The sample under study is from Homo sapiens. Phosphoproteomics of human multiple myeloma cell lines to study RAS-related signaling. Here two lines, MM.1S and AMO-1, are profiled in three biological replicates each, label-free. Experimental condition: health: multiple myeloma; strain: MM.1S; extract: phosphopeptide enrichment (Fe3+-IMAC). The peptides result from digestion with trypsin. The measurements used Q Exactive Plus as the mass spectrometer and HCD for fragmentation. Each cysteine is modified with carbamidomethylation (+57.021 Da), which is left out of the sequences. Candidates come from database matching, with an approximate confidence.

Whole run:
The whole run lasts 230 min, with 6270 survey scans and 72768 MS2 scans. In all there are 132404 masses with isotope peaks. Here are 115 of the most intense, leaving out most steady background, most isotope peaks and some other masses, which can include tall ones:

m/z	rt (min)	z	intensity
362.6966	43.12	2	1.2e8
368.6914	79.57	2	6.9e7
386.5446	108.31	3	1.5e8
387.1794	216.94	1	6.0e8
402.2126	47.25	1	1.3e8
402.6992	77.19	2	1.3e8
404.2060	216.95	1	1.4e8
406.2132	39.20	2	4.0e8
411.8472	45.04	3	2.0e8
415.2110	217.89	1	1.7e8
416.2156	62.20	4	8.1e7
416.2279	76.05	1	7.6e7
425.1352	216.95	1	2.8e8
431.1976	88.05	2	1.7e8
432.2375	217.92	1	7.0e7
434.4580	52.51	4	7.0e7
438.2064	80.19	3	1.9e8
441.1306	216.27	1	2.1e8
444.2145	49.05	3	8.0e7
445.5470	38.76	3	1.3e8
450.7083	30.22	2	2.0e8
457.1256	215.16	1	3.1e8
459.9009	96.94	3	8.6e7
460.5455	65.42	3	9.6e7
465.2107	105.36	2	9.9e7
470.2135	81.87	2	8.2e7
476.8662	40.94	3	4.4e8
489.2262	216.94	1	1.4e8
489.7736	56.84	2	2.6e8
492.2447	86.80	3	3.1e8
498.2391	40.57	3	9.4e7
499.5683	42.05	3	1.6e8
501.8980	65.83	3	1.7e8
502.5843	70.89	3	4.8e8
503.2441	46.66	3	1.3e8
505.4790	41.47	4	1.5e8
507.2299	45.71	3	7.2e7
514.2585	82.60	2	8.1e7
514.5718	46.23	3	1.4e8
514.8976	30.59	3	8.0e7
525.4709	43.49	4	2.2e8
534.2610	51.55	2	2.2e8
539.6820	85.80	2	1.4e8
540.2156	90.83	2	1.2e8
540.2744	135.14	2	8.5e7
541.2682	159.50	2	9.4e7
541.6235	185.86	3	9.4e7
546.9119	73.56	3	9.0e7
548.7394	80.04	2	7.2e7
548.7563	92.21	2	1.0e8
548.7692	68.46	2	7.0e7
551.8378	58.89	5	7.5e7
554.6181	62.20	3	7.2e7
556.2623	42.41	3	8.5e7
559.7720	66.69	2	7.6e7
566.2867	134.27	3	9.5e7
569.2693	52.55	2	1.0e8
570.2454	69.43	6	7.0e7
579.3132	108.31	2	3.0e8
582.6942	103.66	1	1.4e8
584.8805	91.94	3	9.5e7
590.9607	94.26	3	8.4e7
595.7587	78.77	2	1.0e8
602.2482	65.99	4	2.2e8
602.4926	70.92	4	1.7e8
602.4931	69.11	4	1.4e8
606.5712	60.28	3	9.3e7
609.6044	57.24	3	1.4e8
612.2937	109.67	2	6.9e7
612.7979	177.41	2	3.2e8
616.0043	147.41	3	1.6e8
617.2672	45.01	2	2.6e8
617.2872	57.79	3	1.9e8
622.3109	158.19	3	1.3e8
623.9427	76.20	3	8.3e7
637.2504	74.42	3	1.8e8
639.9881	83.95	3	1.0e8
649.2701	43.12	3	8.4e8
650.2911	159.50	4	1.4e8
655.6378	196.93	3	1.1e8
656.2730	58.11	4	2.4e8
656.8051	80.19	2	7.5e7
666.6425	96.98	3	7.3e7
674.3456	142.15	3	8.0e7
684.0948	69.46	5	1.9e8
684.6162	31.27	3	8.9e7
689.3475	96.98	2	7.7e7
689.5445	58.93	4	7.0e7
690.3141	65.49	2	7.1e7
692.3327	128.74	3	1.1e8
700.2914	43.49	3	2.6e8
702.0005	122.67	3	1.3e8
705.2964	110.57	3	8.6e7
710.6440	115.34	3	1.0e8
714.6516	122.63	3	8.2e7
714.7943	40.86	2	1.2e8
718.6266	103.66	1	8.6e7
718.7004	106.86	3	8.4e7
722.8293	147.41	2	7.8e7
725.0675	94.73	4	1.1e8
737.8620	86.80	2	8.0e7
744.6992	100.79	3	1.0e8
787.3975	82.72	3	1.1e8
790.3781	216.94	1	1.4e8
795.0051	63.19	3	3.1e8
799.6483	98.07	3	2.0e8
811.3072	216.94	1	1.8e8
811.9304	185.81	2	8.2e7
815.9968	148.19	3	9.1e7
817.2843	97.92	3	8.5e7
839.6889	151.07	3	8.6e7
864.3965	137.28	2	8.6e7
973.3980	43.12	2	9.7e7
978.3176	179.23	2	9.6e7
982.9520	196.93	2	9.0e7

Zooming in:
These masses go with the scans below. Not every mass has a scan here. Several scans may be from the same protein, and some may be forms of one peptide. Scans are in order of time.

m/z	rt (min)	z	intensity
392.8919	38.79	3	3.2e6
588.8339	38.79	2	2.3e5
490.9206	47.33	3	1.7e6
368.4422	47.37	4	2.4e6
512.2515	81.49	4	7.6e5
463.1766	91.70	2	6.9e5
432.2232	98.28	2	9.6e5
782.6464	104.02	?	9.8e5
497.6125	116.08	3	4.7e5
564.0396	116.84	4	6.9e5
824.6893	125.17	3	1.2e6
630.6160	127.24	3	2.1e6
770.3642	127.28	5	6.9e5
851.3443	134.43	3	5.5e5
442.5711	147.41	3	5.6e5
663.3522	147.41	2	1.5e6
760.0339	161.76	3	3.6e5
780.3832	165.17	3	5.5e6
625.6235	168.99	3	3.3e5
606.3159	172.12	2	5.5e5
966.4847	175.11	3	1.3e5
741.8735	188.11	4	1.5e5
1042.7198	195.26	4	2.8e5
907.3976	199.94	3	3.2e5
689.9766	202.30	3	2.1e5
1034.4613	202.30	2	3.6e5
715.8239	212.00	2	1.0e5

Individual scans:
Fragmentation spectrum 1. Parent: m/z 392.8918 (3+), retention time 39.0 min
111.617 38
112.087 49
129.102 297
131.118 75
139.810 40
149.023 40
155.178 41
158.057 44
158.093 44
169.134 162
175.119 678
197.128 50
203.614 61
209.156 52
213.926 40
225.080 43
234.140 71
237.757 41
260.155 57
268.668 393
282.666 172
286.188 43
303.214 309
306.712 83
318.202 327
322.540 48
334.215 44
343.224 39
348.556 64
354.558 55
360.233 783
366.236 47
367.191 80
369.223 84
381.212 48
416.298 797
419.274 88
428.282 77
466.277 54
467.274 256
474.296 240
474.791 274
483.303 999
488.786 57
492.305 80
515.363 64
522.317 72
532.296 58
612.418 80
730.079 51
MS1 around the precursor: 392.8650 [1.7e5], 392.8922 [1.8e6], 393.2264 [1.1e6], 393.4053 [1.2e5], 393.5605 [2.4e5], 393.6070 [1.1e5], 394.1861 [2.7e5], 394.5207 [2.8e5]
First choice: LQRS[Phospho]PVLKR
Certainty: very high
Alternative assignments: n/a
From: Capping protein, Arp2/3 and myosin-I linker protein 2 (CARMIL2, Q6F5E8)
Peak annotations:
* 483.30 = y8-H3PO4++
* 416.30 = y3
* 360.23 = p-H3PO4+++
* 175.12 = y1
* 303.21 = y2
* 467.27 = b4-H3PO4
* 282.67 = b5-H3PO4++
* 169.13 = internal PV-CO
* 419.27 = y7-H3PO4++
* 306.71 = y5++
* 612.42 = y5
* 234.14 = b4-H3PO4++
* 515.36 = y4
* 532.30 = y8++
* 197.13 = internal PV
* 112.09 = imm(R-NH3)
* 381.21 = y6-H2O++
* 158.09 = y1-NH3
* 286.19 = y2-NH3

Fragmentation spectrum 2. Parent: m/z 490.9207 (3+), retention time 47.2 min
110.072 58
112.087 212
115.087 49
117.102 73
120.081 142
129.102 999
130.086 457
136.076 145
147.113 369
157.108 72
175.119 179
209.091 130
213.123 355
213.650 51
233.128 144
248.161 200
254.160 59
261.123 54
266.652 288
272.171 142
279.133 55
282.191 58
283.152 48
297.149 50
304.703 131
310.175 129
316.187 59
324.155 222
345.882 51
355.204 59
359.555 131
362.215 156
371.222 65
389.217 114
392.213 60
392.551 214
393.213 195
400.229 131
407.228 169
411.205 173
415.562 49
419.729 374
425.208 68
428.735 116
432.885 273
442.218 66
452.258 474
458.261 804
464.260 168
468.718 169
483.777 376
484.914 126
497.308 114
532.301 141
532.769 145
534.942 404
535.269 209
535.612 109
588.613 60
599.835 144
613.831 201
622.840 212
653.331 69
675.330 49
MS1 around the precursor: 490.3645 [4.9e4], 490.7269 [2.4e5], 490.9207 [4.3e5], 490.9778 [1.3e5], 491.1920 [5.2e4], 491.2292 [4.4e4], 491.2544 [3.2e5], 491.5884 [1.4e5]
First choice: LRRS[Phospho]LDDKPYK
Certainty: very high
Alternative assignments: n/a
From: Zinc finger protein 22 (ZNF22, P17026)
Peak annotations:
* 129.10 = y1-H2O
* 458.26 = p-H3PO4+++
* 130.09 = y1-NH3
* 483.78 = b8-H3PO4++
* 419.73 = b7-H3PO4++
* 147.11 = y1
* 112.09 = imm(R-NH3)
* 613.83 = b10-H3PO4++
* 248.16 = b4-H3PO4++
* 411.21 = b6++
* 468.72 = b7++
* 407.23 = y3
* 362.22 = b6-H3PO4++
* 532.77 = b8++
* 136.08 = imm(Y)
* 532.30 = b9-H3PO4++
* 304.70 = b5-H3PO4++
* 310.18 = y2
* 484.91 = p-H2O+++
* 389.22 = y3-H2O
* 213.65 = b3++
* 297.15 = b4++

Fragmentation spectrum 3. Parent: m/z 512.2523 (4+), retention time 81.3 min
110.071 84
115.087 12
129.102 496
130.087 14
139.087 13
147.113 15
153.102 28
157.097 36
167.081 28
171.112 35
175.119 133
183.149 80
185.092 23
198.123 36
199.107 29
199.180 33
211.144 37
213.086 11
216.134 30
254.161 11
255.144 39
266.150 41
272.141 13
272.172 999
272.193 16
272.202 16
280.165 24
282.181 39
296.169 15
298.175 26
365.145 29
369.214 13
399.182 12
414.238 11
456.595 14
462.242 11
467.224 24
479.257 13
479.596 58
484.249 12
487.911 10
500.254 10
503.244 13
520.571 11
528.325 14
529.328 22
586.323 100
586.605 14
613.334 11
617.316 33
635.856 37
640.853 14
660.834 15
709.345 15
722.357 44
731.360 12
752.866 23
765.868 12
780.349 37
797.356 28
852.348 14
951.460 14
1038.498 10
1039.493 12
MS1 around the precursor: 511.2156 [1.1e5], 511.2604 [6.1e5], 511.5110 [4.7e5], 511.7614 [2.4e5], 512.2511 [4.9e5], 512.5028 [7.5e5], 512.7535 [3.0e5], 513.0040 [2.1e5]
First choice: KSPLAMSHASGVKTS[Phospho]PDPR
Certainty: moderate
Alternative assignments: KSPLAMSHASGVKT[Phospho]SPDPR [very low]; KSPLAMSHAS[Phospho]GVKTSPDPR [very low]
These differ only in where the modification sits.
From: Lysine-rich nucleolar protein 1 (KNOP1, Q1ED39)
Peak annotations under the best match:
* 272.17 = y2
* 175.12 = y1
* 110.07 = imm(H)
* 183.15 = internal PL-CO
* 255.14 = y2-NH3
* 282.18 = internal PLA
* 211.14 = internal PL
* 157.10 = b3++
* 198.12 = b2-H2O
* 617.32 = y12-H3PO4++
* 216.13 = b2
* 199.11 = b2-NH3
* 167.08 = internal SP-H2O
* 298.18 = internal SPL
* 280.17 = internal SPL-H2O
* 467.22 = y4-NH3
* 185.09 = internal SP
* 660.83 = y13-H3PO4++
* 369.21 = internal SPLA
* 484.25 = y4
* 213.09 = internal PD
* 254.16 = y2-H2O
* 462.24 = b9++
* 500.25 = internal PLAMS

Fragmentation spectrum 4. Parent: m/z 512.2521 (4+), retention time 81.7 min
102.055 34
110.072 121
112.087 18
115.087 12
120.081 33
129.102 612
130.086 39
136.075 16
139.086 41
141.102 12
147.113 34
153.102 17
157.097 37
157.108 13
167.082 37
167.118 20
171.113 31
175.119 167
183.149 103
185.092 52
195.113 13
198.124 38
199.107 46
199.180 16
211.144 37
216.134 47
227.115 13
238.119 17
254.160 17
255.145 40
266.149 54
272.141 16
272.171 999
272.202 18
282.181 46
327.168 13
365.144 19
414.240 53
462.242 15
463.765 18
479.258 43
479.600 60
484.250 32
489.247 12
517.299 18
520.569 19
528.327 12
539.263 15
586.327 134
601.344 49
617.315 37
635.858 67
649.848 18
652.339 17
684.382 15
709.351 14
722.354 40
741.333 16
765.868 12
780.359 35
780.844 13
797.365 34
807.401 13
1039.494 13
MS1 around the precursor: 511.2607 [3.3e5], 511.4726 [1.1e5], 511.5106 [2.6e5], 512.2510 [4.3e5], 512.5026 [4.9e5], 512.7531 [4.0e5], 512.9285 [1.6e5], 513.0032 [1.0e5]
First choice: KSPLAMSHASGVKTS[Phospho]PDPR
Certainty: moderate
Alternative assignments: KSPLAMSHASGVKT[Phospho]SPDPR [very low]; KSPLAMSHAS[Phospho]GVKTSPDPR [very low]
These differ only in where the modification sits.
From: Lysine-rich nucleolar protein 1 (KNOP1, Q1ED39)
Peak annotations under the best match:
* 272.17 = y2
* 175.12 = y1
* 110.07 = imm(H)
* 183.15 = internal PL-CO
* 185.09 = internal SP
* 216.13 = b2
* 199.11 = b2-NH3
* 282.18 = internal PLA
* 255.15 = y2-NH3
* 198.12 = b2-H2O
* 167.08 = internal SP-H2O
* 211.14 = internal PL
* 617.32 = y12-H3PO4++
* 157.10 = b3++
* 484.25 = y4
* 112.09 = imm(R-NH3)
* 254.16 = y2-H2O
* 462.24 = b9++
* 157.11 = y1-H2O

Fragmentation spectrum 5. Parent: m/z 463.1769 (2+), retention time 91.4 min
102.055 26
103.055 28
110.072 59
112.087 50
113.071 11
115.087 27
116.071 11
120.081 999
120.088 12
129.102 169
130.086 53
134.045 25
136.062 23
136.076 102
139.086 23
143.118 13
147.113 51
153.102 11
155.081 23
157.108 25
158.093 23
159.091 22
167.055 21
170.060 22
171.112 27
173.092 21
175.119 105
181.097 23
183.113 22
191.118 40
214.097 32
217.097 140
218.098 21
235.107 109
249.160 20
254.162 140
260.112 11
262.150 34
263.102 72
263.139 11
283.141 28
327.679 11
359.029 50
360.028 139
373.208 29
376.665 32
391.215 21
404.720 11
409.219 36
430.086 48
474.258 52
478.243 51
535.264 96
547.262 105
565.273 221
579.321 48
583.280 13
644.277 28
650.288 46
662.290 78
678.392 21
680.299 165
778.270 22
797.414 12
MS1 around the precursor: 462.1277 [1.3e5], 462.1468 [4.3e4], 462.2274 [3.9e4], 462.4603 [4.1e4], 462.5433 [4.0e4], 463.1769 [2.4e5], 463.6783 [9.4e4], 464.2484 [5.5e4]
First choice: FDSS[Phospho]FSR
Certainty: high
Alternative assignments: FDS[Phospho]SFSR [very low]
These differ only in where the modification sits.
From: Zinc finger protein 22 (ZNF22, P17026)
Peak annotations under the best match:
* 120.08 = imm(F)
* 565.27 = y5-H3PO4
* 680.30 = y6-H3PO4
* 235.11 = a2
* 175.12 = y1
* 263.10 = b2
* 478.24 = y4-H3PO4
* 112.09 = imm(R-NH3)
* 409.22 = y3
* 262.15 = y2
* 283.14 = y5-H3PO4++
* 157.11 = y1-H2O
* 158.09 = y1-NH3
* 778.27 = y6
* 391.22 = y3-H2O

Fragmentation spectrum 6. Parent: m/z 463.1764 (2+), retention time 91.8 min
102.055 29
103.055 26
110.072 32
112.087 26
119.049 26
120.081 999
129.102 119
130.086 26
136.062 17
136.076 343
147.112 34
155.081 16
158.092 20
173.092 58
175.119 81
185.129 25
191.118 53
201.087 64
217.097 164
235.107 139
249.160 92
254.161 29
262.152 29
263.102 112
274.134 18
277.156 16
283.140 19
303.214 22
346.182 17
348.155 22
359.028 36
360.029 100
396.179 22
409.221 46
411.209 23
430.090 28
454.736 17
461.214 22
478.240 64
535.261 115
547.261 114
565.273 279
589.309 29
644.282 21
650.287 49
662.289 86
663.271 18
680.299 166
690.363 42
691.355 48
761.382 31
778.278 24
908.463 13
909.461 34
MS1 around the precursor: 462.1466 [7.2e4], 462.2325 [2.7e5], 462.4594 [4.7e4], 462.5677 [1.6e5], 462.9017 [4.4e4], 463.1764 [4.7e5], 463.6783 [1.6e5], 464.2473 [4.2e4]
The same precursor as scan 5 and at about the same time. The peaks in common include that scan's b2, y1, y2, y3 and y6.
First choice: FDSS[Phospho]FSR
Certainty: high
Alternative assignments: FDS[Phospho]SFSR [very low]
These differ only in where the modification sits.
From: Zinc finger protein 22 (ZNF22, P17026)
Peak annotations under the best match:
* 120.08 = imm(F)
* 565.27 = y5-H3PO4
* 680.30 = y6-H3PO4
* 235.11 = a2
* 263.10 = b2
* 175.12 = y1
* 478.24 = y4-H3PO4
* 409.22 = y3
* 262.15 = y2
* 112.09 = imm(R-NH3)
* 778.28 = y6
* 158.09 = y1-NH3
* 283.14 = y5-H3PO4++

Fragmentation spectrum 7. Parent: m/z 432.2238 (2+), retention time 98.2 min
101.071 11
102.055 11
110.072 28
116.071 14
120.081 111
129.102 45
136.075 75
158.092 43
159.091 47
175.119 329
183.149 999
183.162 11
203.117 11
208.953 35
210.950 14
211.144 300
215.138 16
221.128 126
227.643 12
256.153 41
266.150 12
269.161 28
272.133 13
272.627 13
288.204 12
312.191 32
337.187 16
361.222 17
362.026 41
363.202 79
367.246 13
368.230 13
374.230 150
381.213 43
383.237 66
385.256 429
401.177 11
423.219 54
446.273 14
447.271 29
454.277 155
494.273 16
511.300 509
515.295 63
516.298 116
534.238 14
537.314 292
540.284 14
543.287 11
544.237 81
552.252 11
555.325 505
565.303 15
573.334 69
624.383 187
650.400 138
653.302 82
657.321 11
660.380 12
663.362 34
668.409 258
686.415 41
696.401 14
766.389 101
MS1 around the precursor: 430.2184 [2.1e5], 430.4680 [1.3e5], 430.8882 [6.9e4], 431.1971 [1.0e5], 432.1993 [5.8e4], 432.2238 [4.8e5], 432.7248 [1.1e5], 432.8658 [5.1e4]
First choice: PLTS[Phospho]PLR
Certainty: high
Alternative assignments: n/a
Peak annotations:
* 183.15 = a2
* 555.33 = y5-H3PO4
* 385.26 = y3
* 175.12 = y1
* 211.14 = b2
* 668.41 = y6-H3PO4
* 454.28 = y4-H3PO4
* 766.39 = y6
* 653.30 = y5
* 383.24 = p-H3PO4++
* 423.22 = p-H2O++
* 381.21 = b4-H3PO4
* 158.09 = y1-NH3
* 312.19 = b3
* 215.14 = internal LT
* 534.24 = y4-H2O
* 368.23 = y3-NH3
* 367.25 = y3-H2O
* 288.20 = y2
* 227.64 = y4-H3PO4++
* 552.25 = y4

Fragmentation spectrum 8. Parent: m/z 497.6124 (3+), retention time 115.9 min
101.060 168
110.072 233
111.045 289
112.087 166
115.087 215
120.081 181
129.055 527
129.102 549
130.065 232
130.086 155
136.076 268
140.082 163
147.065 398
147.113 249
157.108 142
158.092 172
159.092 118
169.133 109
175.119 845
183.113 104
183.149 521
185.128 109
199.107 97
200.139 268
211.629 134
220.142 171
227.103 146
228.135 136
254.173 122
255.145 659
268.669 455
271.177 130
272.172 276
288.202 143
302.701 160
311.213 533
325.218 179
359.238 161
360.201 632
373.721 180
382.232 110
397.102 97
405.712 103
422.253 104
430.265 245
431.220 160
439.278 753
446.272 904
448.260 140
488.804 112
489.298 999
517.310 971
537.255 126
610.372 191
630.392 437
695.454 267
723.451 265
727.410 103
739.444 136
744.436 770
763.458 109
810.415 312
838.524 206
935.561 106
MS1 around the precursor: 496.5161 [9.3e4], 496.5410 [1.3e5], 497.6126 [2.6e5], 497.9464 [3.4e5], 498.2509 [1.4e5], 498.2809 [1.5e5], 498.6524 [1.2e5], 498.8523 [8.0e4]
First choice: KRAT[Phospho]PINLASAIR
Certainty: very high
Alternative assignments: n/a
From: RNA polymerase II elongation factor ELL (ELL, P55199)
Peak annotations:
* 517.31 = y5
* 446.27 = y4
* 175.12 = y1
* 744.44 = y7
* 439.28 = b4-H3PO4
* 268.67 = b5-H3PO4++
* 630.39 = y6
* 158.09 = y1-NH3
* 220.14 = b4-H3PO4++
* 112.09 = imm(R-NH3)
* 359.24 = y3
* 431.22 = b7++
* 288.20 = y2
* 157.11 = y1-H2O
* 271.18 = y2-NH3
* 537.26 = b4
* 382.23 = b7-H3PO4++
* 763.46 = b7-H3PO4
* 727.41 = y7-NH3

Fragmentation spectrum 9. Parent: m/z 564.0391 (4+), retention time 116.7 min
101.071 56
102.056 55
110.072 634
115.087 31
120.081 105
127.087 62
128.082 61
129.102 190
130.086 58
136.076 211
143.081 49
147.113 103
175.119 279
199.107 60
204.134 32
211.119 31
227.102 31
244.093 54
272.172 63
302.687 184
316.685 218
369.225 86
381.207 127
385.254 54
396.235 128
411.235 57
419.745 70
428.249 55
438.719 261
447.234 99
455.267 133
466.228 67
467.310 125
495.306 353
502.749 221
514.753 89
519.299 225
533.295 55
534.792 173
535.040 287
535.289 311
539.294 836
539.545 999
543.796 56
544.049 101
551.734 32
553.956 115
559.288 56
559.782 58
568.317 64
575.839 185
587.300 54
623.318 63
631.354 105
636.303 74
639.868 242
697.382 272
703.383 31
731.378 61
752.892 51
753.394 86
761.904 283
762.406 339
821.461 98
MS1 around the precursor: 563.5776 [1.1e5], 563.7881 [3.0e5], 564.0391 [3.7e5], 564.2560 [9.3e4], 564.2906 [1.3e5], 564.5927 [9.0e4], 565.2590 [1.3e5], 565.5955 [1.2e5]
First choice: RAVS[Phospho]VHEDQLQAPAERPLR via the M+1 peak
Certainty: very high
Alternative assignments: n/a
From: Capping protein, Arp2/3 and myosin-I linker protein 2 (CARMIL2, Q6F5E8)
Peak annotations:
* 539.55 = p-H3PO4++++ isotope
* 539.29 = p-H3PO4++++
* 110.07 = imm(H)
* 495.31 = b5-H3PO4
* 762.41 = y13++ isotope
* 761.90 = y13++
* 175.12 = y1
* 697.38 = y12++
* 438.72 = b8-H3PO4++
* 639.87 = y11++
* 519.30 = y9++
* 502.75 = b9-H3PO4++
* 316.69 = b6-H3PO4++
* 575.84 = y10++
* 455.27 = y8++
* 396.24 = b4-H3PO4
* 381.21 = b7-H3PO4++
* 553.96 = y14+++
* 631.35 = y11-NH3++
* 821.46 = y7-NH3
* 753.39 = y13-NH3++
* 419.75 = y7++
* 623.32 = b11-H3PO4++
* 411.24 = y7-NH3++
* 101.07 = imm(Q)
* 559.29 = p-H2O++++
* 102.06 = imm(E)
* 244.09 = internal DQ
* 385.25 = y3
* 752.89 = y13-H2O++
* 551.73 = b9++
* 211.12 = b2-NH3

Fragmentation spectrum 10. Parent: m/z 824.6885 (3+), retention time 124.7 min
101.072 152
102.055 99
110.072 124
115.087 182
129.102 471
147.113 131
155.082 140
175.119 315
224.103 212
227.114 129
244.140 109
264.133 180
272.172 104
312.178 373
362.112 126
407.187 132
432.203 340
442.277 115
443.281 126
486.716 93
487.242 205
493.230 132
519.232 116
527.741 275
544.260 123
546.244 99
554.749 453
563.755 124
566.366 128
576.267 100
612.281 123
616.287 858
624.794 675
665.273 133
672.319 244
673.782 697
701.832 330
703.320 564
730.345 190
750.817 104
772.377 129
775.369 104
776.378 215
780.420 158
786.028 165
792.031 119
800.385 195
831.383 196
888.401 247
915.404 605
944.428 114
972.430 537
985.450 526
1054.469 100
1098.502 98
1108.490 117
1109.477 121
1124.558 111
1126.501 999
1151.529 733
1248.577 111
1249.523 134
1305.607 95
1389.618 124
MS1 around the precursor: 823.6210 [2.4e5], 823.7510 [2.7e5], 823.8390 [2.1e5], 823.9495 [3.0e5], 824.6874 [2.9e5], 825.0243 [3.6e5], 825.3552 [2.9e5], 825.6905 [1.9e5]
First choice: SRGWGQQDGPGPPS[Phospho]PGQSPSPCR
Certainty: very high
Alternative assignments: n/a
From: Capping protein, Arp2/3 and myosin-I linker protein 2 (CARMIL2, Q6F5E8)
Peak annotations:
* 1126.50 = b11
* 616.29 = y5
* 1151.53 = y11-H3PO4
* 673.78 = y12++
* 624.79 = y12-H3PO4++
* 915.40 = b8
* 703.32 = y6
* 972.43 = b9
* 985.45 = y9
* 554.75 = b11-H2O++
* 432.20 = y3
* 701.83 = y14-H3PO4++
* 175.12 = y1
* 527.74 = y10-H3PO4++
* 888.40 = y8
* 672.32 = b6
* 487.24 = b4
* 831.38 = y7
* 800.39 = b7
* 730.35 = y15-H3PO4++
* 101.07 = imm(Q)
* 155.08 = internal GP
* 665.27 = y12-NH3++
* 407.19 = y7-H2O++
* 493.23 = y9++
* 227.11 = b2-NH3
* 362.11 = internal PPS[Phospho]
* 563.76 = b11++
* 1389.62 = b14-H3PO4
* 544.26 = b5
* 612.28 = b12++
* 1109.48 = b11-NH3
* 792.03 = p-H3PO4+++
* 1108.49 = b11-H2O
* 519.23 = y4
* 944.43 = y19-H3PO4++
* 1248.58 = y12-H3PO4
* 244.14 = b2
* 750.82 = y14++
* 1054.47 = y10-H3PO4
* 576.27 = y11-H3PO4++
* 1098.50 = a11
* 1305.61 = y13-H3PO4
* 486.72 = b9++

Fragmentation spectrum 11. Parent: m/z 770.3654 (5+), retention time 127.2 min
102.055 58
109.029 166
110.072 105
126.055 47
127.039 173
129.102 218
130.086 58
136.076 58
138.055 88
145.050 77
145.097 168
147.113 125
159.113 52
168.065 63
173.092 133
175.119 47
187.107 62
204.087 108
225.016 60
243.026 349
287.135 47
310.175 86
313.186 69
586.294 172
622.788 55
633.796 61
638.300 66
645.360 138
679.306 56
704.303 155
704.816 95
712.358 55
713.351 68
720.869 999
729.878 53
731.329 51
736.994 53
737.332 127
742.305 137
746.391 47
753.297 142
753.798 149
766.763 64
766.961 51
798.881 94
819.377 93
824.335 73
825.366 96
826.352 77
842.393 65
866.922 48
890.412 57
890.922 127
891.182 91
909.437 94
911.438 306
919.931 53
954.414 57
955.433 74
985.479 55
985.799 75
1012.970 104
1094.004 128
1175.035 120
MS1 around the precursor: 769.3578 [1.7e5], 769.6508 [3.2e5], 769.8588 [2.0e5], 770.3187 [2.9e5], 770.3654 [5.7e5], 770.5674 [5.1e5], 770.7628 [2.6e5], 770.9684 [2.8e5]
First choice: TANPSKTIDLGAAAHYTGDKAS[Phospho]PDQNASTHTPQSSVK via the M+1 peak
Certainty: very low
Alternative assignments: TANPS[Phospho]KTIDLGAAAHYTGDKASPDQNASTHTPQSSVK via the M+1 peak [very low]; TANPSKTIDLGAAAHY[Phospho]TGDKASPDQNASTHTPQSSVK via the M+1 peak [very low]; TANPSKT[Phospho]IDLGAAAHYTGDKASPDQNASTHTPQSSVK via the M+1 peak [very low]
These differ only in where the modification sits.
From: Clathrin interactor 1 (CLINT1, Q14677), if the peptide is right
Peak annotations under the best match:
* 911.44 = b9-NH3
* 129.10 = y1-H2O
* 145.10 = a2
* 645.36 = y6
* 173.09 = b2
* 147.11 = y1
* 110.07 = imm(H)
* 798.88 = y15++
* 766.76 = p-NH3^5
* 136.08 = imm(Y)
* 130.09 = y1-NH3
* 766.96 = p-NH3^5 isotope
* 287.14 = b3
* 746.39 = y7

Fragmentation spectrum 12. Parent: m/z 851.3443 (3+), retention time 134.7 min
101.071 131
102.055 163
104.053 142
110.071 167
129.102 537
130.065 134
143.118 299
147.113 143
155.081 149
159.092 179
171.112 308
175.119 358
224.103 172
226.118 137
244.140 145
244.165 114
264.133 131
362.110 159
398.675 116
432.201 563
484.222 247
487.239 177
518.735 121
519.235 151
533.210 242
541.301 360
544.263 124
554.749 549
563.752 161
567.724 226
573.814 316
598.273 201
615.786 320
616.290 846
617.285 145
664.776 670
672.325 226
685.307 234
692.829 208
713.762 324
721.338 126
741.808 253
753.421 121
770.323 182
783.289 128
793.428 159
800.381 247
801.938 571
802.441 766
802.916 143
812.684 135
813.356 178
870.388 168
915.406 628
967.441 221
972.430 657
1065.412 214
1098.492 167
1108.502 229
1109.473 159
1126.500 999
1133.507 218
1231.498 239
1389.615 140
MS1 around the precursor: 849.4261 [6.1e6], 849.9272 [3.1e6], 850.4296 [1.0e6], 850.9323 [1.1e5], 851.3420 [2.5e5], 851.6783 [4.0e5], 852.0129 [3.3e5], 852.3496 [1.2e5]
Relative to scan 10, the neutral mass is about 79.97 Da heavier. Recurring here: that scan's b8, b9, b11, b11++, y1, y3, y4 and y5. Shifted by that mass, divided by the ion's charge: scan 10's y6 to 783.29, y9 to 1065.41, y9++ to 533.21, y12++ to 713.76.
First choice: SRGWGQQDGPGPPS[Phospho]PGQS[Phospho]PSPCR
Certainty: very high
Alternative assignments: n/a
From: Capping protein, Arp2/3 and myosin-I linker protein 2 (CARMIL2, Q6F5E8)
Peak annotations:
* 1126.50 = b11
* 616.29 = y5
* 664.78 = y12-H3PO4++
* 972.43 = b9
* 915.41 = b8
* 432.20 = y3
* 554.75 = b11-H2O++
* 175.12 = y1
* 713.76 = y12++
* 741.81 = y14-H3PO4++
* 484.22 = y9-H3PO4++
* 800.38 = b7
* 533.21 = y9++
* 1231.50 = y11-H3PO4
* 685.31 = y6-H3PO4
* 1108.50 = b11-H2O
* 567.72 = y10-H3PO4++
* 672.33 = b6
* 967.44 = y9-H3PO4
* 1065.41 = y9
* 598.27 = y5-H2O
* 770.32 = y15-H3PO4++
* 159.09 = imm(W)
* 813.36 = y7-H3PO4
* 487.24 = b4
* 870.39 = y8-H3PO4
* 563.75 = b11++
* 1109.47 = b11-NH3
* 362.11 = internal PPS[Phospho]
* 519.24 = y4
* 155.08 = internal GP
* 244.14 = b2
* 1389.62 = b14-H3PO4
* 101.07 = imm(Q)
* 783.29 = y6
* 544.26 = b5

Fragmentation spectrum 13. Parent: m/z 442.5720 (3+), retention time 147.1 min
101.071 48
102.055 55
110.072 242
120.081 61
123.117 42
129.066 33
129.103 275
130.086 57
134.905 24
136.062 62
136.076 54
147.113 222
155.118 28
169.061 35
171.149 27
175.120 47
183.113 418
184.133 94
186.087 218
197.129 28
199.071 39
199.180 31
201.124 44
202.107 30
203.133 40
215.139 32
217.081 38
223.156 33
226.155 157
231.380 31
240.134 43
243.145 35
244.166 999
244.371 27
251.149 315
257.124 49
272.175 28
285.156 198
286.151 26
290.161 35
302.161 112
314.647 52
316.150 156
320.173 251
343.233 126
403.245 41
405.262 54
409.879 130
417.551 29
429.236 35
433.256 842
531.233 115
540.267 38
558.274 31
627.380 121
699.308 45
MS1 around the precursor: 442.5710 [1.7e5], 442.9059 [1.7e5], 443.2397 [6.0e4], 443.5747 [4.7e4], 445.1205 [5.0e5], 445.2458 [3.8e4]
First choice: HLS[Phospho]LPAGQVVPK
Certainty: very high
Alternative assignments: n/a
From: Hyccin 2 (HYCC2, Q8IXS8)
Peak annotations:
* 244.17 = y2
* 433.26 = b4-H3PO4
* 251.15 = b2
* 129.10 = y1-H2O
* 320.17 = b3-H3PO4
* 110.07 = imm(H)
* 147.11 = y1
* 186.09 = internal GQ
* 285.16 = internal GQV
* 226.16 = y2-H2O
* 343.23 = y3
* 627.38 = y6
* 531.23 = b4
* 130.09 = y1-NH3
* 314.65 = b5++
* 257.12 = internal AGQ
* 101.07 = imm(Q)
* 223.16 = a2
* 129.07 = internal AG
* 197.13 = internal VP

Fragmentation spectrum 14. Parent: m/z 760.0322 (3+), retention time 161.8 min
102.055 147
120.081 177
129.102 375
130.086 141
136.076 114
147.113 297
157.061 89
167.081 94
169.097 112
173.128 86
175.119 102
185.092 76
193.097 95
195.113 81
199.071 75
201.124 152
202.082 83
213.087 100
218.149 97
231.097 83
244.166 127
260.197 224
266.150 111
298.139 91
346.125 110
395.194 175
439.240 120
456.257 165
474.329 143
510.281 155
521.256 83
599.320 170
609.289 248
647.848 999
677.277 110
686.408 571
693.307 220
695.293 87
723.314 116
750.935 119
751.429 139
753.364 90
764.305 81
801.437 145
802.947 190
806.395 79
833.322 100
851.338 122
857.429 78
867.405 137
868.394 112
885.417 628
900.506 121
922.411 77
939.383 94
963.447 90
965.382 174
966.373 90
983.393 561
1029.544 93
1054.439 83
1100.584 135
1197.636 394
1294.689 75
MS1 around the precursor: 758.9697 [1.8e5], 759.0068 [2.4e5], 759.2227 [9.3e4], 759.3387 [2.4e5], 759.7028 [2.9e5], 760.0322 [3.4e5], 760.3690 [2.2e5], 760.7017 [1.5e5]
First choice: RVNS[Phospho]ASSSNPPAEVDPDTILK via the M+1 peak
Certainty: very high
Alternative assignments: n/a
From: Polymerase delta-interacting protein 3 (POLDIP3, Q9BY77)
Peak annotations:
* 647.85 = y12++
* 885.42 = b9-H3PO4
* 686.41 = y6
* 983.39 = b9
* 1197.64 = y11
* 129.10 = y1-H2O
* 147.11 = y1
* 609.29 = internal PPAEVD
* 260.20 = y2
* 120.08 = b2-NH3++
* 395.19 = internal PPAE
* 965.38 = b9-H2O
* 599.32 = y11++
* 510.28 = b5-H3PO4
* 102.06 = imm(E)
* 801.44 = y7
* 474.33 = y4
* 130.09 = y1-NH3
* 1100.58 = y10
* 851.34 = b8-H2O
* 900.51 = y8
* 439.24 = b4-H3PO4
* 169.10 = internal PA
* 266.15 = internal PPA
* 677.28 = b6-H2O
* 213.09 = internal DP
* 1029.54 = y9
* 298.14 = internal PAE
* 966.37 = b9-NH3
* 695.29 = b6
* 202.08 = internal SN
* 764.31 = b7-H2O
* 195.11 = internal PP
* 185.09 = internal DP-CO
* 1294.69 = y12

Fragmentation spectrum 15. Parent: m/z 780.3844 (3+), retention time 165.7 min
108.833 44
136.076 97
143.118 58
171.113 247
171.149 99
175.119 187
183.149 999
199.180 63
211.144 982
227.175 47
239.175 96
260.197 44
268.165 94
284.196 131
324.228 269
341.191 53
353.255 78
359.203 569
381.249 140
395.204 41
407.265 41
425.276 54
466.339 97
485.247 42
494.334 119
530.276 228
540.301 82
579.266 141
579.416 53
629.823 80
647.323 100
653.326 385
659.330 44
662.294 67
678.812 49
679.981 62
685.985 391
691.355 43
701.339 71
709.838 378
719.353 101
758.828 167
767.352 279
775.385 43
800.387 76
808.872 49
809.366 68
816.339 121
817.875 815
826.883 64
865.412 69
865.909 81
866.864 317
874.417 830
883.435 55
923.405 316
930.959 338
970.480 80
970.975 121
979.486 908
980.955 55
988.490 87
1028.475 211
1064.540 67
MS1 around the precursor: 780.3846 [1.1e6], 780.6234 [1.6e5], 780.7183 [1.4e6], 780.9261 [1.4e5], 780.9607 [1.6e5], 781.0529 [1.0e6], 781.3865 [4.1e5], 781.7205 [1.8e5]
First choice: LGLPLLTDCAQPSRPHGS[Phospho]PSR
Certainty: very high
Alternative assignments: n/a
From: RNA polymerase II elongation factor ELL (ELL, P55199)
Peak annotations:
* 183.15 = internal LP-CO
* 211.14 = internal LP
* 979.49 = y18-H3PO4++
* 874.42 = y16-H3PO4++
* 817.88 = y15-H3PO4++
* 359.20 = y3
* 685.99 = y18+++
* 709.84 = y13-H3PO4++
* 930.96 = y17-H3PO4++
* 866.86 = y15++
* 923.41 = y16++
* 767.35 = y14-H3PO4++
* 324.23 = internal LPL
* 171.11 = b2
* 530.28 = y10-H3PO4++
* 1028.48 = y18++
* 175.12 = y1
* 758.83 = y13++
* 579.27 = y10++
* 381.25 = b4
* 284.20 = b3
* 816.34 = y14++
* 494.33 = b5
* 719.35 = y7-H3PO4
* 466.34 = a5
* 268.17 = internal GLP
* 540.30 = internal PLLTD
* 629.82 = y12-H3PO4++
* 353.26 = a4
* 1064.54 = y20-H3PO4++
* 199.18 = internal LL-CO
* 143.12 = a2
* 425.28 = internal PLLT
* 341.19 = y3-H2O
* 678.81 = y12++
* 227.18 = internal LL
* 485.25 = y5-H3PO4

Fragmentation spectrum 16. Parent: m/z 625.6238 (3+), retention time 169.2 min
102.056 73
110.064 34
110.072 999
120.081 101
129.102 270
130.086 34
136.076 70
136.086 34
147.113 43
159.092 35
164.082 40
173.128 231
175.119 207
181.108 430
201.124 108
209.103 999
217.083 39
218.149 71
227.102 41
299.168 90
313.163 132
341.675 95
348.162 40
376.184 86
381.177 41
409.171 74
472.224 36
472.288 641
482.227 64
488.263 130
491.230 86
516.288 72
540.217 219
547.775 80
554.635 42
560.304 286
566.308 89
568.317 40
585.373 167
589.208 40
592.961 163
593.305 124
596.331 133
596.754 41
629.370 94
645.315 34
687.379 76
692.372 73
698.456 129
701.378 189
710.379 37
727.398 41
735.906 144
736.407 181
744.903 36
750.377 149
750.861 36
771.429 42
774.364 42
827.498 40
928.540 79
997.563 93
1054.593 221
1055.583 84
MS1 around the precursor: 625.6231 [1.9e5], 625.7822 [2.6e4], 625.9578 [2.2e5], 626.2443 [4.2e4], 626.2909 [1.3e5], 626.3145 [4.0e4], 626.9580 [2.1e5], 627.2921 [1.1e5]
First choice: HAPS[Phospho]LHGS[Phospho]TELLPLSR
Certainty: high
Alternative assignments: n/a
From: Rab GTPase-binding effector protein 2 (RABEP2, Q9H5N1)
Peak annotations:
* 110.07 = imm(H)
* 209.10 = b2
* 472.29 = y4
* 181.11 = a2
* 173.13 = internal LS-CO
* 1054.59 = y10-H3PO4
* 540.22 = b10-H3PO4++
* 175.12 = y1
* 585.37 = y5
* 592.96 = p-H3PO4+++
* 596.33 = y11-H3PO4++
* 313.16 = b6-H3PO4++
* 488.26 = b5-H3PO4
* 698.46 = y6
* 201.12 = internal LS
* 341.68 = b7-H3PO4++
* 997.56 = y9-H3PO4
* 928.54 = y8
* 102.06 = imm(E)
* 827.50 = y7
* 589.21 = b10++
* 645.32 = y11++

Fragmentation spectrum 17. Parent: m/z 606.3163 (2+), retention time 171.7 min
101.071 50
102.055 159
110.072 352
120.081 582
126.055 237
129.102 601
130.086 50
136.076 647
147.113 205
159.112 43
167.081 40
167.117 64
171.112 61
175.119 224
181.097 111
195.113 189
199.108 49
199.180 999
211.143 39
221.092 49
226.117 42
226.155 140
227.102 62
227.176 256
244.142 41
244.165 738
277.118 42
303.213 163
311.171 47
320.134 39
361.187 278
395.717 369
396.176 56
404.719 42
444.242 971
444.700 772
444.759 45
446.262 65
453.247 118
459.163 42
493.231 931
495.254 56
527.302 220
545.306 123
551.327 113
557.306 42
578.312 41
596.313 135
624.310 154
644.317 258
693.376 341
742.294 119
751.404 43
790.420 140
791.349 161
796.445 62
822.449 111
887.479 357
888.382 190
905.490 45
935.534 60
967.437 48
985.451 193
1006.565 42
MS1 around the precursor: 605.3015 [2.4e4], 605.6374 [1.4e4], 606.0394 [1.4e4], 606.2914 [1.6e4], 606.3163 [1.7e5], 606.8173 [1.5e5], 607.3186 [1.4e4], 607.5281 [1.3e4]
First choice: ILPPPS[Phospho]PWPK
Certainty: very high
Alternative assignments: n/a
From: ADP-ribosylation factor-binding protein GGA2 (GGA2, Q9UJY4)
Peak annotations:
* 199.18 = a2
* 444.24 = y8-H3PO4++
* 493.23 = y8++
* 444.70 = y7++
* 244.17 = y2
* 129.10 = y1-H2O
* 395.72 = y7-H3PO4++
* 887.48 = y8-H3PO4
* 693.38 = y6-H3PO4
* 227.18 = b2
* 527.30 = y4
* 147.11 = y1
* 985.45 = y8
* 195.11 = internal PP
* 791.35 = y6
* 790.42 = y7-H3PO4
* 226.16 = y2-H2O
* 596.31 = y5-H3PO4
* 742.29 = internal PPPS[Phospho]PW
* 167.12 = internal PP-CO
* 396.18 = y6++
* 130.09 = y1-NH3
* 967.44 = y8-H2O
* 459.16 = internal PPPS[Phospho]
* 211.14 = internal LP

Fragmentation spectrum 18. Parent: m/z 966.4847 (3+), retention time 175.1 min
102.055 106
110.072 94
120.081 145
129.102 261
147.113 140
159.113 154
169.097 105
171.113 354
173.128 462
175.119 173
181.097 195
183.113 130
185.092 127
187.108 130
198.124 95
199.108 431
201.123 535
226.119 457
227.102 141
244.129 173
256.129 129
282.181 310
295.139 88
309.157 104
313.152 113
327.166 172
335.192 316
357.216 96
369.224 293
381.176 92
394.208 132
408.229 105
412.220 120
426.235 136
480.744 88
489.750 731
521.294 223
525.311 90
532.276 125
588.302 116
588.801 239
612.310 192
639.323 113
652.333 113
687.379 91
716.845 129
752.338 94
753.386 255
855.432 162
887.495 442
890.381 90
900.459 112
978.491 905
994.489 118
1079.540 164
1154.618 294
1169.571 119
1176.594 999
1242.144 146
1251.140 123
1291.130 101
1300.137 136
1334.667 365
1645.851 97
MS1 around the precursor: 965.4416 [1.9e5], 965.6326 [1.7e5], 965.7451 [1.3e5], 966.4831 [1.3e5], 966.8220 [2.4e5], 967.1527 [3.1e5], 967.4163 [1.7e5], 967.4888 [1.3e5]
First choice: LSVGSVTSRPST[Phospho]PTLGTPTPQTMSVSTK
Certainty: moderate
Alternative assignments: LSVGSVTSRPS[Phospho]TPTLGTPTPQTMSVSTK [very low]
These differ only in where the modification sits.
From: Transcription initiation factor TFIID subunit 9 (TAF9, Q16594)
Peak annotations under the best match:
* 1176.59 = y11
* 978.49 = y9
* 489.75 = y9++
* 201.12 = b2
* 173.13 = a2
* 226.12 = internal PQ
* 887.50 = b9
* 199.11 = internal PT
* 1334.67 = y13
* 171.11 = internal LG
* 335.19 = y3
* 282.18 = b3-H2O
* 1154.62 = b12-H3PO4
* 129.10 = y1-H2O
* 753.39 = y7
* 588.80 = y11++
* 521.29 = y5
* 181.10 = internal PT-H2O
* 244.13 = internal SVG
* 327.17 = internal TPQ
* 1079.54 = y10
* 159.11 = internal SV-CO
* 147.11 = y1
* 426.24 = b5-H2O
* 187.11 = internal SV
* 183.11 = b2-H2O
* 256.13 = internal GTP
* 716.85 = b14-H2O++
* 185.09 = internal PS
* 639.32 = y12++
* 652.33 = y6
* 169.10 = internal SV-H2O
* 309.16 = internal TPQ-H2O
* 1645.85 = y16
* 357.22 = b4
* 198.12 = internal PQ-CO
* 480.74 = y9-H2O++

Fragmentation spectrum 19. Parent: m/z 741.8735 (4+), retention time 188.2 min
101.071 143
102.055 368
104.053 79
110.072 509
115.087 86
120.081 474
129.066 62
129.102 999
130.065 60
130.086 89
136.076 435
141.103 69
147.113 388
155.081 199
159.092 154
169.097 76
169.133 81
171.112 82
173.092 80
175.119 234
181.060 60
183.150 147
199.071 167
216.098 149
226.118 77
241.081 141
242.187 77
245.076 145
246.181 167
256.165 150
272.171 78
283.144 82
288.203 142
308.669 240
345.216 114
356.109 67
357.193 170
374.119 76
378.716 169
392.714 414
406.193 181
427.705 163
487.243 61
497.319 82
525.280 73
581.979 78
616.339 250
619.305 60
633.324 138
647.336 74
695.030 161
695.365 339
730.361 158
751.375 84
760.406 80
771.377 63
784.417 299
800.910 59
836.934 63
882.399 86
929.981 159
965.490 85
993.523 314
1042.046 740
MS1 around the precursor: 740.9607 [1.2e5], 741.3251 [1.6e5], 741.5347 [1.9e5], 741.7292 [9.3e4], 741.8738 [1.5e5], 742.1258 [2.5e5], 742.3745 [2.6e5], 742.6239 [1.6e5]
First choice: GHRPVS[Phospho]PAPGASGLRPCLWQLETELR
Certainty: high
Alternative assignments: n/a
From: Zinc finger protein Rlf (RLF, Q13129)
Peak annotations:
* 1042.05 = y18++
* 110.07 = imm(H)
* 392.71 = b8-H3PO4++
* 102.06 = imm(E)
* 695.37 = y18+++ isotope
* 993.52 = y17++
* 784.42 = b8-H3PO4
* 308.67 = b6-H3PO4++
* 175.12 = y1
* 357.19 = b7-H3PO4++
* 695.03 = y18+++
* 159.09 = imm(W)
* 216.10 = internal GAS
* 101.07 = imm(Q)
* 288.20 = y2
* 882.40 = b8
* 226.12 = internal APG
* 647.34 = y5
* 800.91 = y12++

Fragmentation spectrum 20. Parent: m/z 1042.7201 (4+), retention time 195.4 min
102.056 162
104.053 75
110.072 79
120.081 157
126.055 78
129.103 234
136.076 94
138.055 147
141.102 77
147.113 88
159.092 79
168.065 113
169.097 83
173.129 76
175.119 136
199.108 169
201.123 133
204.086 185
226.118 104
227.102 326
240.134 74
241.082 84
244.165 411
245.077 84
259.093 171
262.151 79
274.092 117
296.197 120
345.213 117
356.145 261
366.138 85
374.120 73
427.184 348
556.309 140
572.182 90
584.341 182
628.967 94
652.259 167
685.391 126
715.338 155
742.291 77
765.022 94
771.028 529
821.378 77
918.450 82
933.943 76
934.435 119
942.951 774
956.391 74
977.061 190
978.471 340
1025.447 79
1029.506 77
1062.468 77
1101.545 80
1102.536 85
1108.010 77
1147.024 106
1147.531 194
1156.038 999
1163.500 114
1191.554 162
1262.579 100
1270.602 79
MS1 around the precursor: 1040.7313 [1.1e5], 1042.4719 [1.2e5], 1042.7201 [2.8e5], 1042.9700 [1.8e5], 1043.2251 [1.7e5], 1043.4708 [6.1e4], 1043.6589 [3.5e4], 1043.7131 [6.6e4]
First choice: ISIFDNLDVVS[Phospho]EDEEAPEEAPENGSNKENTETPAATPK via the M+1 peak
Certainty: high
Alternative assignments: n/a
From: Peregrin (BRPF1, P55201)
Peak annotations:
* 1156.04 = y22++
* 942.95 = y18++
* 771.03 = y22+++
* 244.17 = y2
* 427.18 = internal EEAP
* 978.47 = y19++
* 227.10 = internal PE
* 356.15 = internal PEE
* 129.10 = y1-H2O
* 1147.53 = y22-NH3++
* 584.34 = y6
* 259.09 = internal EE
* 199.11 = internal TP
* 102.06 = imm(E)
* 1191.55 = y23++
* 120.08 = imm(F)
* 201.12 = b2
* 685.39 = y7
* 296.20 = b3-H2O
* 934.44 = y18-NH3++
* 345.21 = y3
* 1147.02 = y22-H2O++
* 628.97 = y18+++
* 147.11 = y1
* 245.08 = internal ED
* 241.08 = internal EE-H2O
* 169.10 = internal AP
* 918.45 = b8
* 141.10 = internal AP-CO
* 821.38 = y16-NH3++
* 933.94 = y18-H2O++
* 173.13 = a2
* 240.13 = internal PAA
* 374.12 = internal EDE

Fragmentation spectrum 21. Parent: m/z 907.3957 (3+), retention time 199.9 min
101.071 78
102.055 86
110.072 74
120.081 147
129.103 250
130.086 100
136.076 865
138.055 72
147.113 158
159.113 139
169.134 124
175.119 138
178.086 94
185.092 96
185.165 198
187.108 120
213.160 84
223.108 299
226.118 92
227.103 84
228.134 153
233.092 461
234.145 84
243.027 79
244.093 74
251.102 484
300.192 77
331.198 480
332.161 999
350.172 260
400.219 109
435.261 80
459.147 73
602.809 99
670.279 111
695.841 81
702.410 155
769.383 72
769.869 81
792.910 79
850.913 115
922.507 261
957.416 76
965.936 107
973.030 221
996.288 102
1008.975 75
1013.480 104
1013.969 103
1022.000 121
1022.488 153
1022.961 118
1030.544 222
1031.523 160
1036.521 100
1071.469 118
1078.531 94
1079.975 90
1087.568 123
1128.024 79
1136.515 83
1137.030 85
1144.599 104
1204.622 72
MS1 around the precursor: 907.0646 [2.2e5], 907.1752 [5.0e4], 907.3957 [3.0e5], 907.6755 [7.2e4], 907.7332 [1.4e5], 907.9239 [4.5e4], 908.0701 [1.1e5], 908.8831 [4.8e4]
First choice: YSVLNNDDYFADVS[Phospho]PLRATS[Phospho]PSK via the M+1 peak
Certainty: high
Alternative assignments: n/a
From: Lysine-rich nucleolar protein 1 (KNOP1, Q1ED39)
Peak annotations:
* 332.16 = b3-H2O
* 136.08 = imm(Y)
* 251.10 = b2
* 331.20 = y3
* 233.09 = b2-H2O
* 223.11 = a2
* 350.17 = b3
* 129.10 = y1-H2O
* 185.17 = internal VL-CO
* 147.11 = y1
* 228.13 = internal LN
* 120.08 = imm(F)
* 159.11 = internal SV-CO
* 187.11 = internal SV
* 1022.96 = y18-H3PO4++
* 850.91 = y15-H3PO4++
* 670.28 = y6
* 400.22 = y4-H3PO4
* 965.94 = y17-H3PO4++
* 1036.52 = y9
* 130.09 = y1-NH3
* 602.81 = y11-H3PO4++
* 185.09 = internal PS
* 1079.98 = y19-H3PO4++
* 234.15 = y2
* 213.16 = internal VL
* 1136.52 = y20-H3PO4++
* 695.84 = y13-H3PO4++
* 300.19 = internal SVL
* 957.42 = y16++
* 459.15 = internal NNDD

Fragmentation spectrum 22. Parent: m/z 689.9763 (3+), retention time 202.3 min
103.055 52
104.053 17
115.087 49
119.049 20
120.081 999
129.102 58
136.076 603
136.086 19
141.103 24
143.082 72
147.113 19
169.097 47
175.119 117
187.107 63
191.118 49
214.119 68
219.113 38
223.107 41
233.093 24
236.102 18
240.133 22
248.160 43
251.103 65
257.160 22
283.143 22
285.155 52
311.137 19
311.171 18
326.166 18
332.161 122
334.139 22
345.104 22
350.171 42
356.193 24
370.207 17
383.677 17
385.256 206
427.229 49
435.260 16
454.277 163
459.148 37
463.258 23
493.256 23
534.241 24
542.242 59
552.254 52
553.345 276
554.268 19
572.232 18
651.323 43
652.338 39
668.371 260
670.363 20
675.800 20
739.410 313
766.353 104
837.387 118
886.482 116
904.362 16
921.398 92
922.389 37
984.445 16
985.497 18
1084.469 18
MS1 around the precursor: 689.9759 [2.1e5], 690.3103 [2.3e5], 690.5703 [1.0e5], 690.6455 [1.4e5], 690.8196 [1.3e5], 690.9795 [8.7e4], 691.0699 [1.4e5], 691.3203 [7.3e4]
First choice: YSVLNNDDYFADVS[Phospho]PLR
Certainty: very high
Alternative assignments: n/a
From: Lysine-rich nucleolar protein 1 (KNOP1, Q1ED39)
Peak annotations:
* 120.08 = imm(F)
* 136.08 = imm(Y)
* 739.41 = y7-H3PO4
* 553.35 = y5-H3PO4
* 668.37 = y6-H3PO4
* 385.26 = y3
* 454.28 = y4-H3PO4
* 332.16 = b3-H2O
* 837.39 = y7
* 175.12 = y1
* 886.48 = y8-H3PO4
* 766.35 = y6
* 921.40 = b8
* 251.10 = b2
* 187.11 = internal SV
* 552.25 = y4
* 191.12 = internal FA-CO
* 169.10 = internal SV-H2O
* 651.32 = y5
* 350.17 = b3
* 223.11 = a2
* 219.11 = internal FA
* 459.15 = internal NNDD
* 233.09 = b2-H2O
* 534.24 = y4-H2O
* 463.26 = b4
* 345.10 = internal NDD
* 334.14 = internal FAD
* 283.14 = internal YF-CO
* 311.14 = internal YF
* 1084.47 = b9
* 326.17 = y5++
* 370.21 = y7-H3PO4++
* 383.68 = y6++
* 904.36 = b8-NH3
* 984.45 = y8
* 435.26 = a4

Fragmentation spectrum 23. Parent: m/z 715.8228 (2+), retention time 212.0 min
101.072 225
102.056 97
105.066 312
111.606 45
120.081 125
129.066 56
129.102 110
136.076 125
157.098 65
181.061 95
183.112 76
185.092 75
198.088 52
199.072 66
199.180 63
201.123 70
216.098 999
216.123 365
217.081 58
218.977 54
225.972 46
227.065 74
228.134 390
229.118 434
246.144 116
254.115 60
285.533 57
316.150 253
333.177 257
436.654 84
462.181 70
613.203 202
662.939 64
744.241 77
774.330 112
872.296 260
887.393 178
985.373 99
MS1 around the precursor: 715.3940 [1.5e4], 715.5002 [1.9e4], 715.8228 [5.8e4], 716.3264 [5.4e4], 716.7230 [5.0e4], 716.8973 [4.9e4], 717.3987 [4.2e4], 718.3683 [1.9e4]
First choice: SPS[Phospho]FNMQLISQV
Certainty: moderate
Alternative assignments: S[Phospho]PSFNMQLISQV [very low]
These differ only in where the modification sits.
From: Hyccin 2 (HYCC2, Q8IXS8)
Peak annotations under the best match:
* 229.12 = y2-NH3
* 228.13 = y2-H2O
* 872.30 = b7
* 333.18 = y3
* 316.15 = y3-NH3
* 101.07 = imm(Q)
* 613.20 = b5
* 887.39 = b8-H3PO4
* 120.08 = imm(F)
* 246.14 = y2
* 774.33 = b7-H3PO4
* 985.37 = b8
* 744.24 = b6
* 185.09 = b2
* 157.10 = a2
* 254.12 = b3-H3PO4

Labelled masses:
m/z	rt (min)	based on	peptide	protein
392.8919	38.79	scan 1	LQRS[Phospho]PVLKR	CARMIL2
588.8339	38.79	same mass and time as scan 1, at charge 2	LQRS[Phospho]PVLKR	CARMIL2
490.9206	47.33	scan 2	LRRS[Phospho]LDDKPYK	ZNF22
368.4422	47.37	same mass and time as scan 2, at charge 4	LRRS[Phospho]LDDKPYK	ZNF22
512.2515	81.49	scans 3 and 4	KSPLAMSHASGVKTS[Phospho]PDPR (site uncertain)	KNOP1
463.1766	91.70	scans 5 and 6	FDSS[Phospho]FSR (site uncertain)	ZNF22
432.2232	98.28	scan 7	PLTS[Phospho]PLR	-
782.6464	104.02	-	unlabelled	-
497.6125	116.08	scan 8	KRAT[Phospho]PINLASAIR	ELL
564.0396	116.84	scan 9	RAVS[Phospho]VHEDQLQAPAERPLR via the M+1 peak	CARMIL2
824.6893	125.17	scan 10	SRGWGQQDGPGPPS[Phospho]PGQSPSPCR	CARMIL2
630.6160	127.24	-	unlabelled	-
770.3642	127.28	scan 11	TANPSKTIDLGAAAHYTGDKAS[Phospho]PDQNASTHTPQSSVK via the M+1 peak (only a guess)	CLINT1, if the peptide is right
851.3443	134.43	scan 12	SRGWGQQDGPGPPS[Phospho]PGQS[Phospho]PSPCR	CARMIL2
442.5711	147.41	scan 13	HLS[Phospho]LPAGQVVPK	HYCC2
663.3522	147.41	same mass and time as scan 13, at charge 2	HLS[Phospho]LPAGQVVPK	HYCC2
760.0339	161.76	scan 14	RVNS[Phospho]ASSSNPPAEVDPDTILK via the M+1 peak	POLDIP3
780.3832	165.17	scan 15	LGLPLLTDCAQPSRPHGS[Phospho]PSR	ELL
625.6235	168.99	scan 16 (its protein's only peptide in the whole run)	HAPS[Phospho]LHGS[Phospho]TELLPLSR	RABEP2 (rests on one peptide)
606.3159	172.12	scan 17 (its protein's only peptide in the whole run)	ILPPPS[Phospho]PWPK	GGA2 (rests on one peptide)
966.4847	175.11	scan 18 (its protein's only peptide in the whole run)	LSVGSVTSRPST[Phospho]PTLGTPTPQTMSVSTK (site uncertain)	TAF9 (rests on one peptide)
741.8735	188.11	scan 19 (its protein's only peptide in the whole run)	GHRPVS[Phospho]PAPGASGLRPCLWQLETELR	RLF (rests on one peptide)
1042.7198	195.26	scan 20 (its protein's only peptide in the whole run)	ISIFDNLDVVS[Phospho]EDEEAPEEAPENGSNKENTETPAATPK via the M+1 peak	BRPF1 (rests on one peptide)
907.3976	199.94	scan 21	YSVLNNDDYFADVS[Phospho]PLRATS[Phospho]PSK via the M+1 peak	KNOP1
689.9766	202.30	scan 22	YSVLNNDDYFADVS[Phospho]PLR	KNOP1
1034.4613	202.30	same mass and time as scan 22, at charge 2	YSVLNNDDYFADVS[Phospho]PLR	KNOP1
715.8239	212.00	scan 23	SPS[Phospho]FNMQLISQV (site uncertain)	HYCC2

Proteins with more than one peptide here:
- Scans 1, 9, 10 and 12: 3 peptides of Capping protein, Arp2/3 and myosin-I linker protein 2 (CARMIL2, Q6F5E8). These scans cover residues 1302-1324 and 1359-1386 of its 1435 residues.
- Scans 2, 5 and 6: 2 peptides of Zinc finger protein 22 (ZNF22, P17026). These scans cover residues 39-56 of its 224 residues.
- Scans 3, 4, 21 and 22: 3 peptides of Lysine-rich nucleolar protein 1 (KNOP1, Q1ED39). These scans cover residues 29-51 and 118-136 of its 458 residues.
- Scans 8 and 15: 2 peptides of RNA polymerase II elongation factor ELL (ELL, P55199). These scans cover residues 177-189 and 425-445 of its 621 residues.
- Scans 13 and 23: 2 peptides of Hyccin 2 (HYCC2, Q8IXS8). These scans cover residues 428-439 and 519-530 of its 530 residues.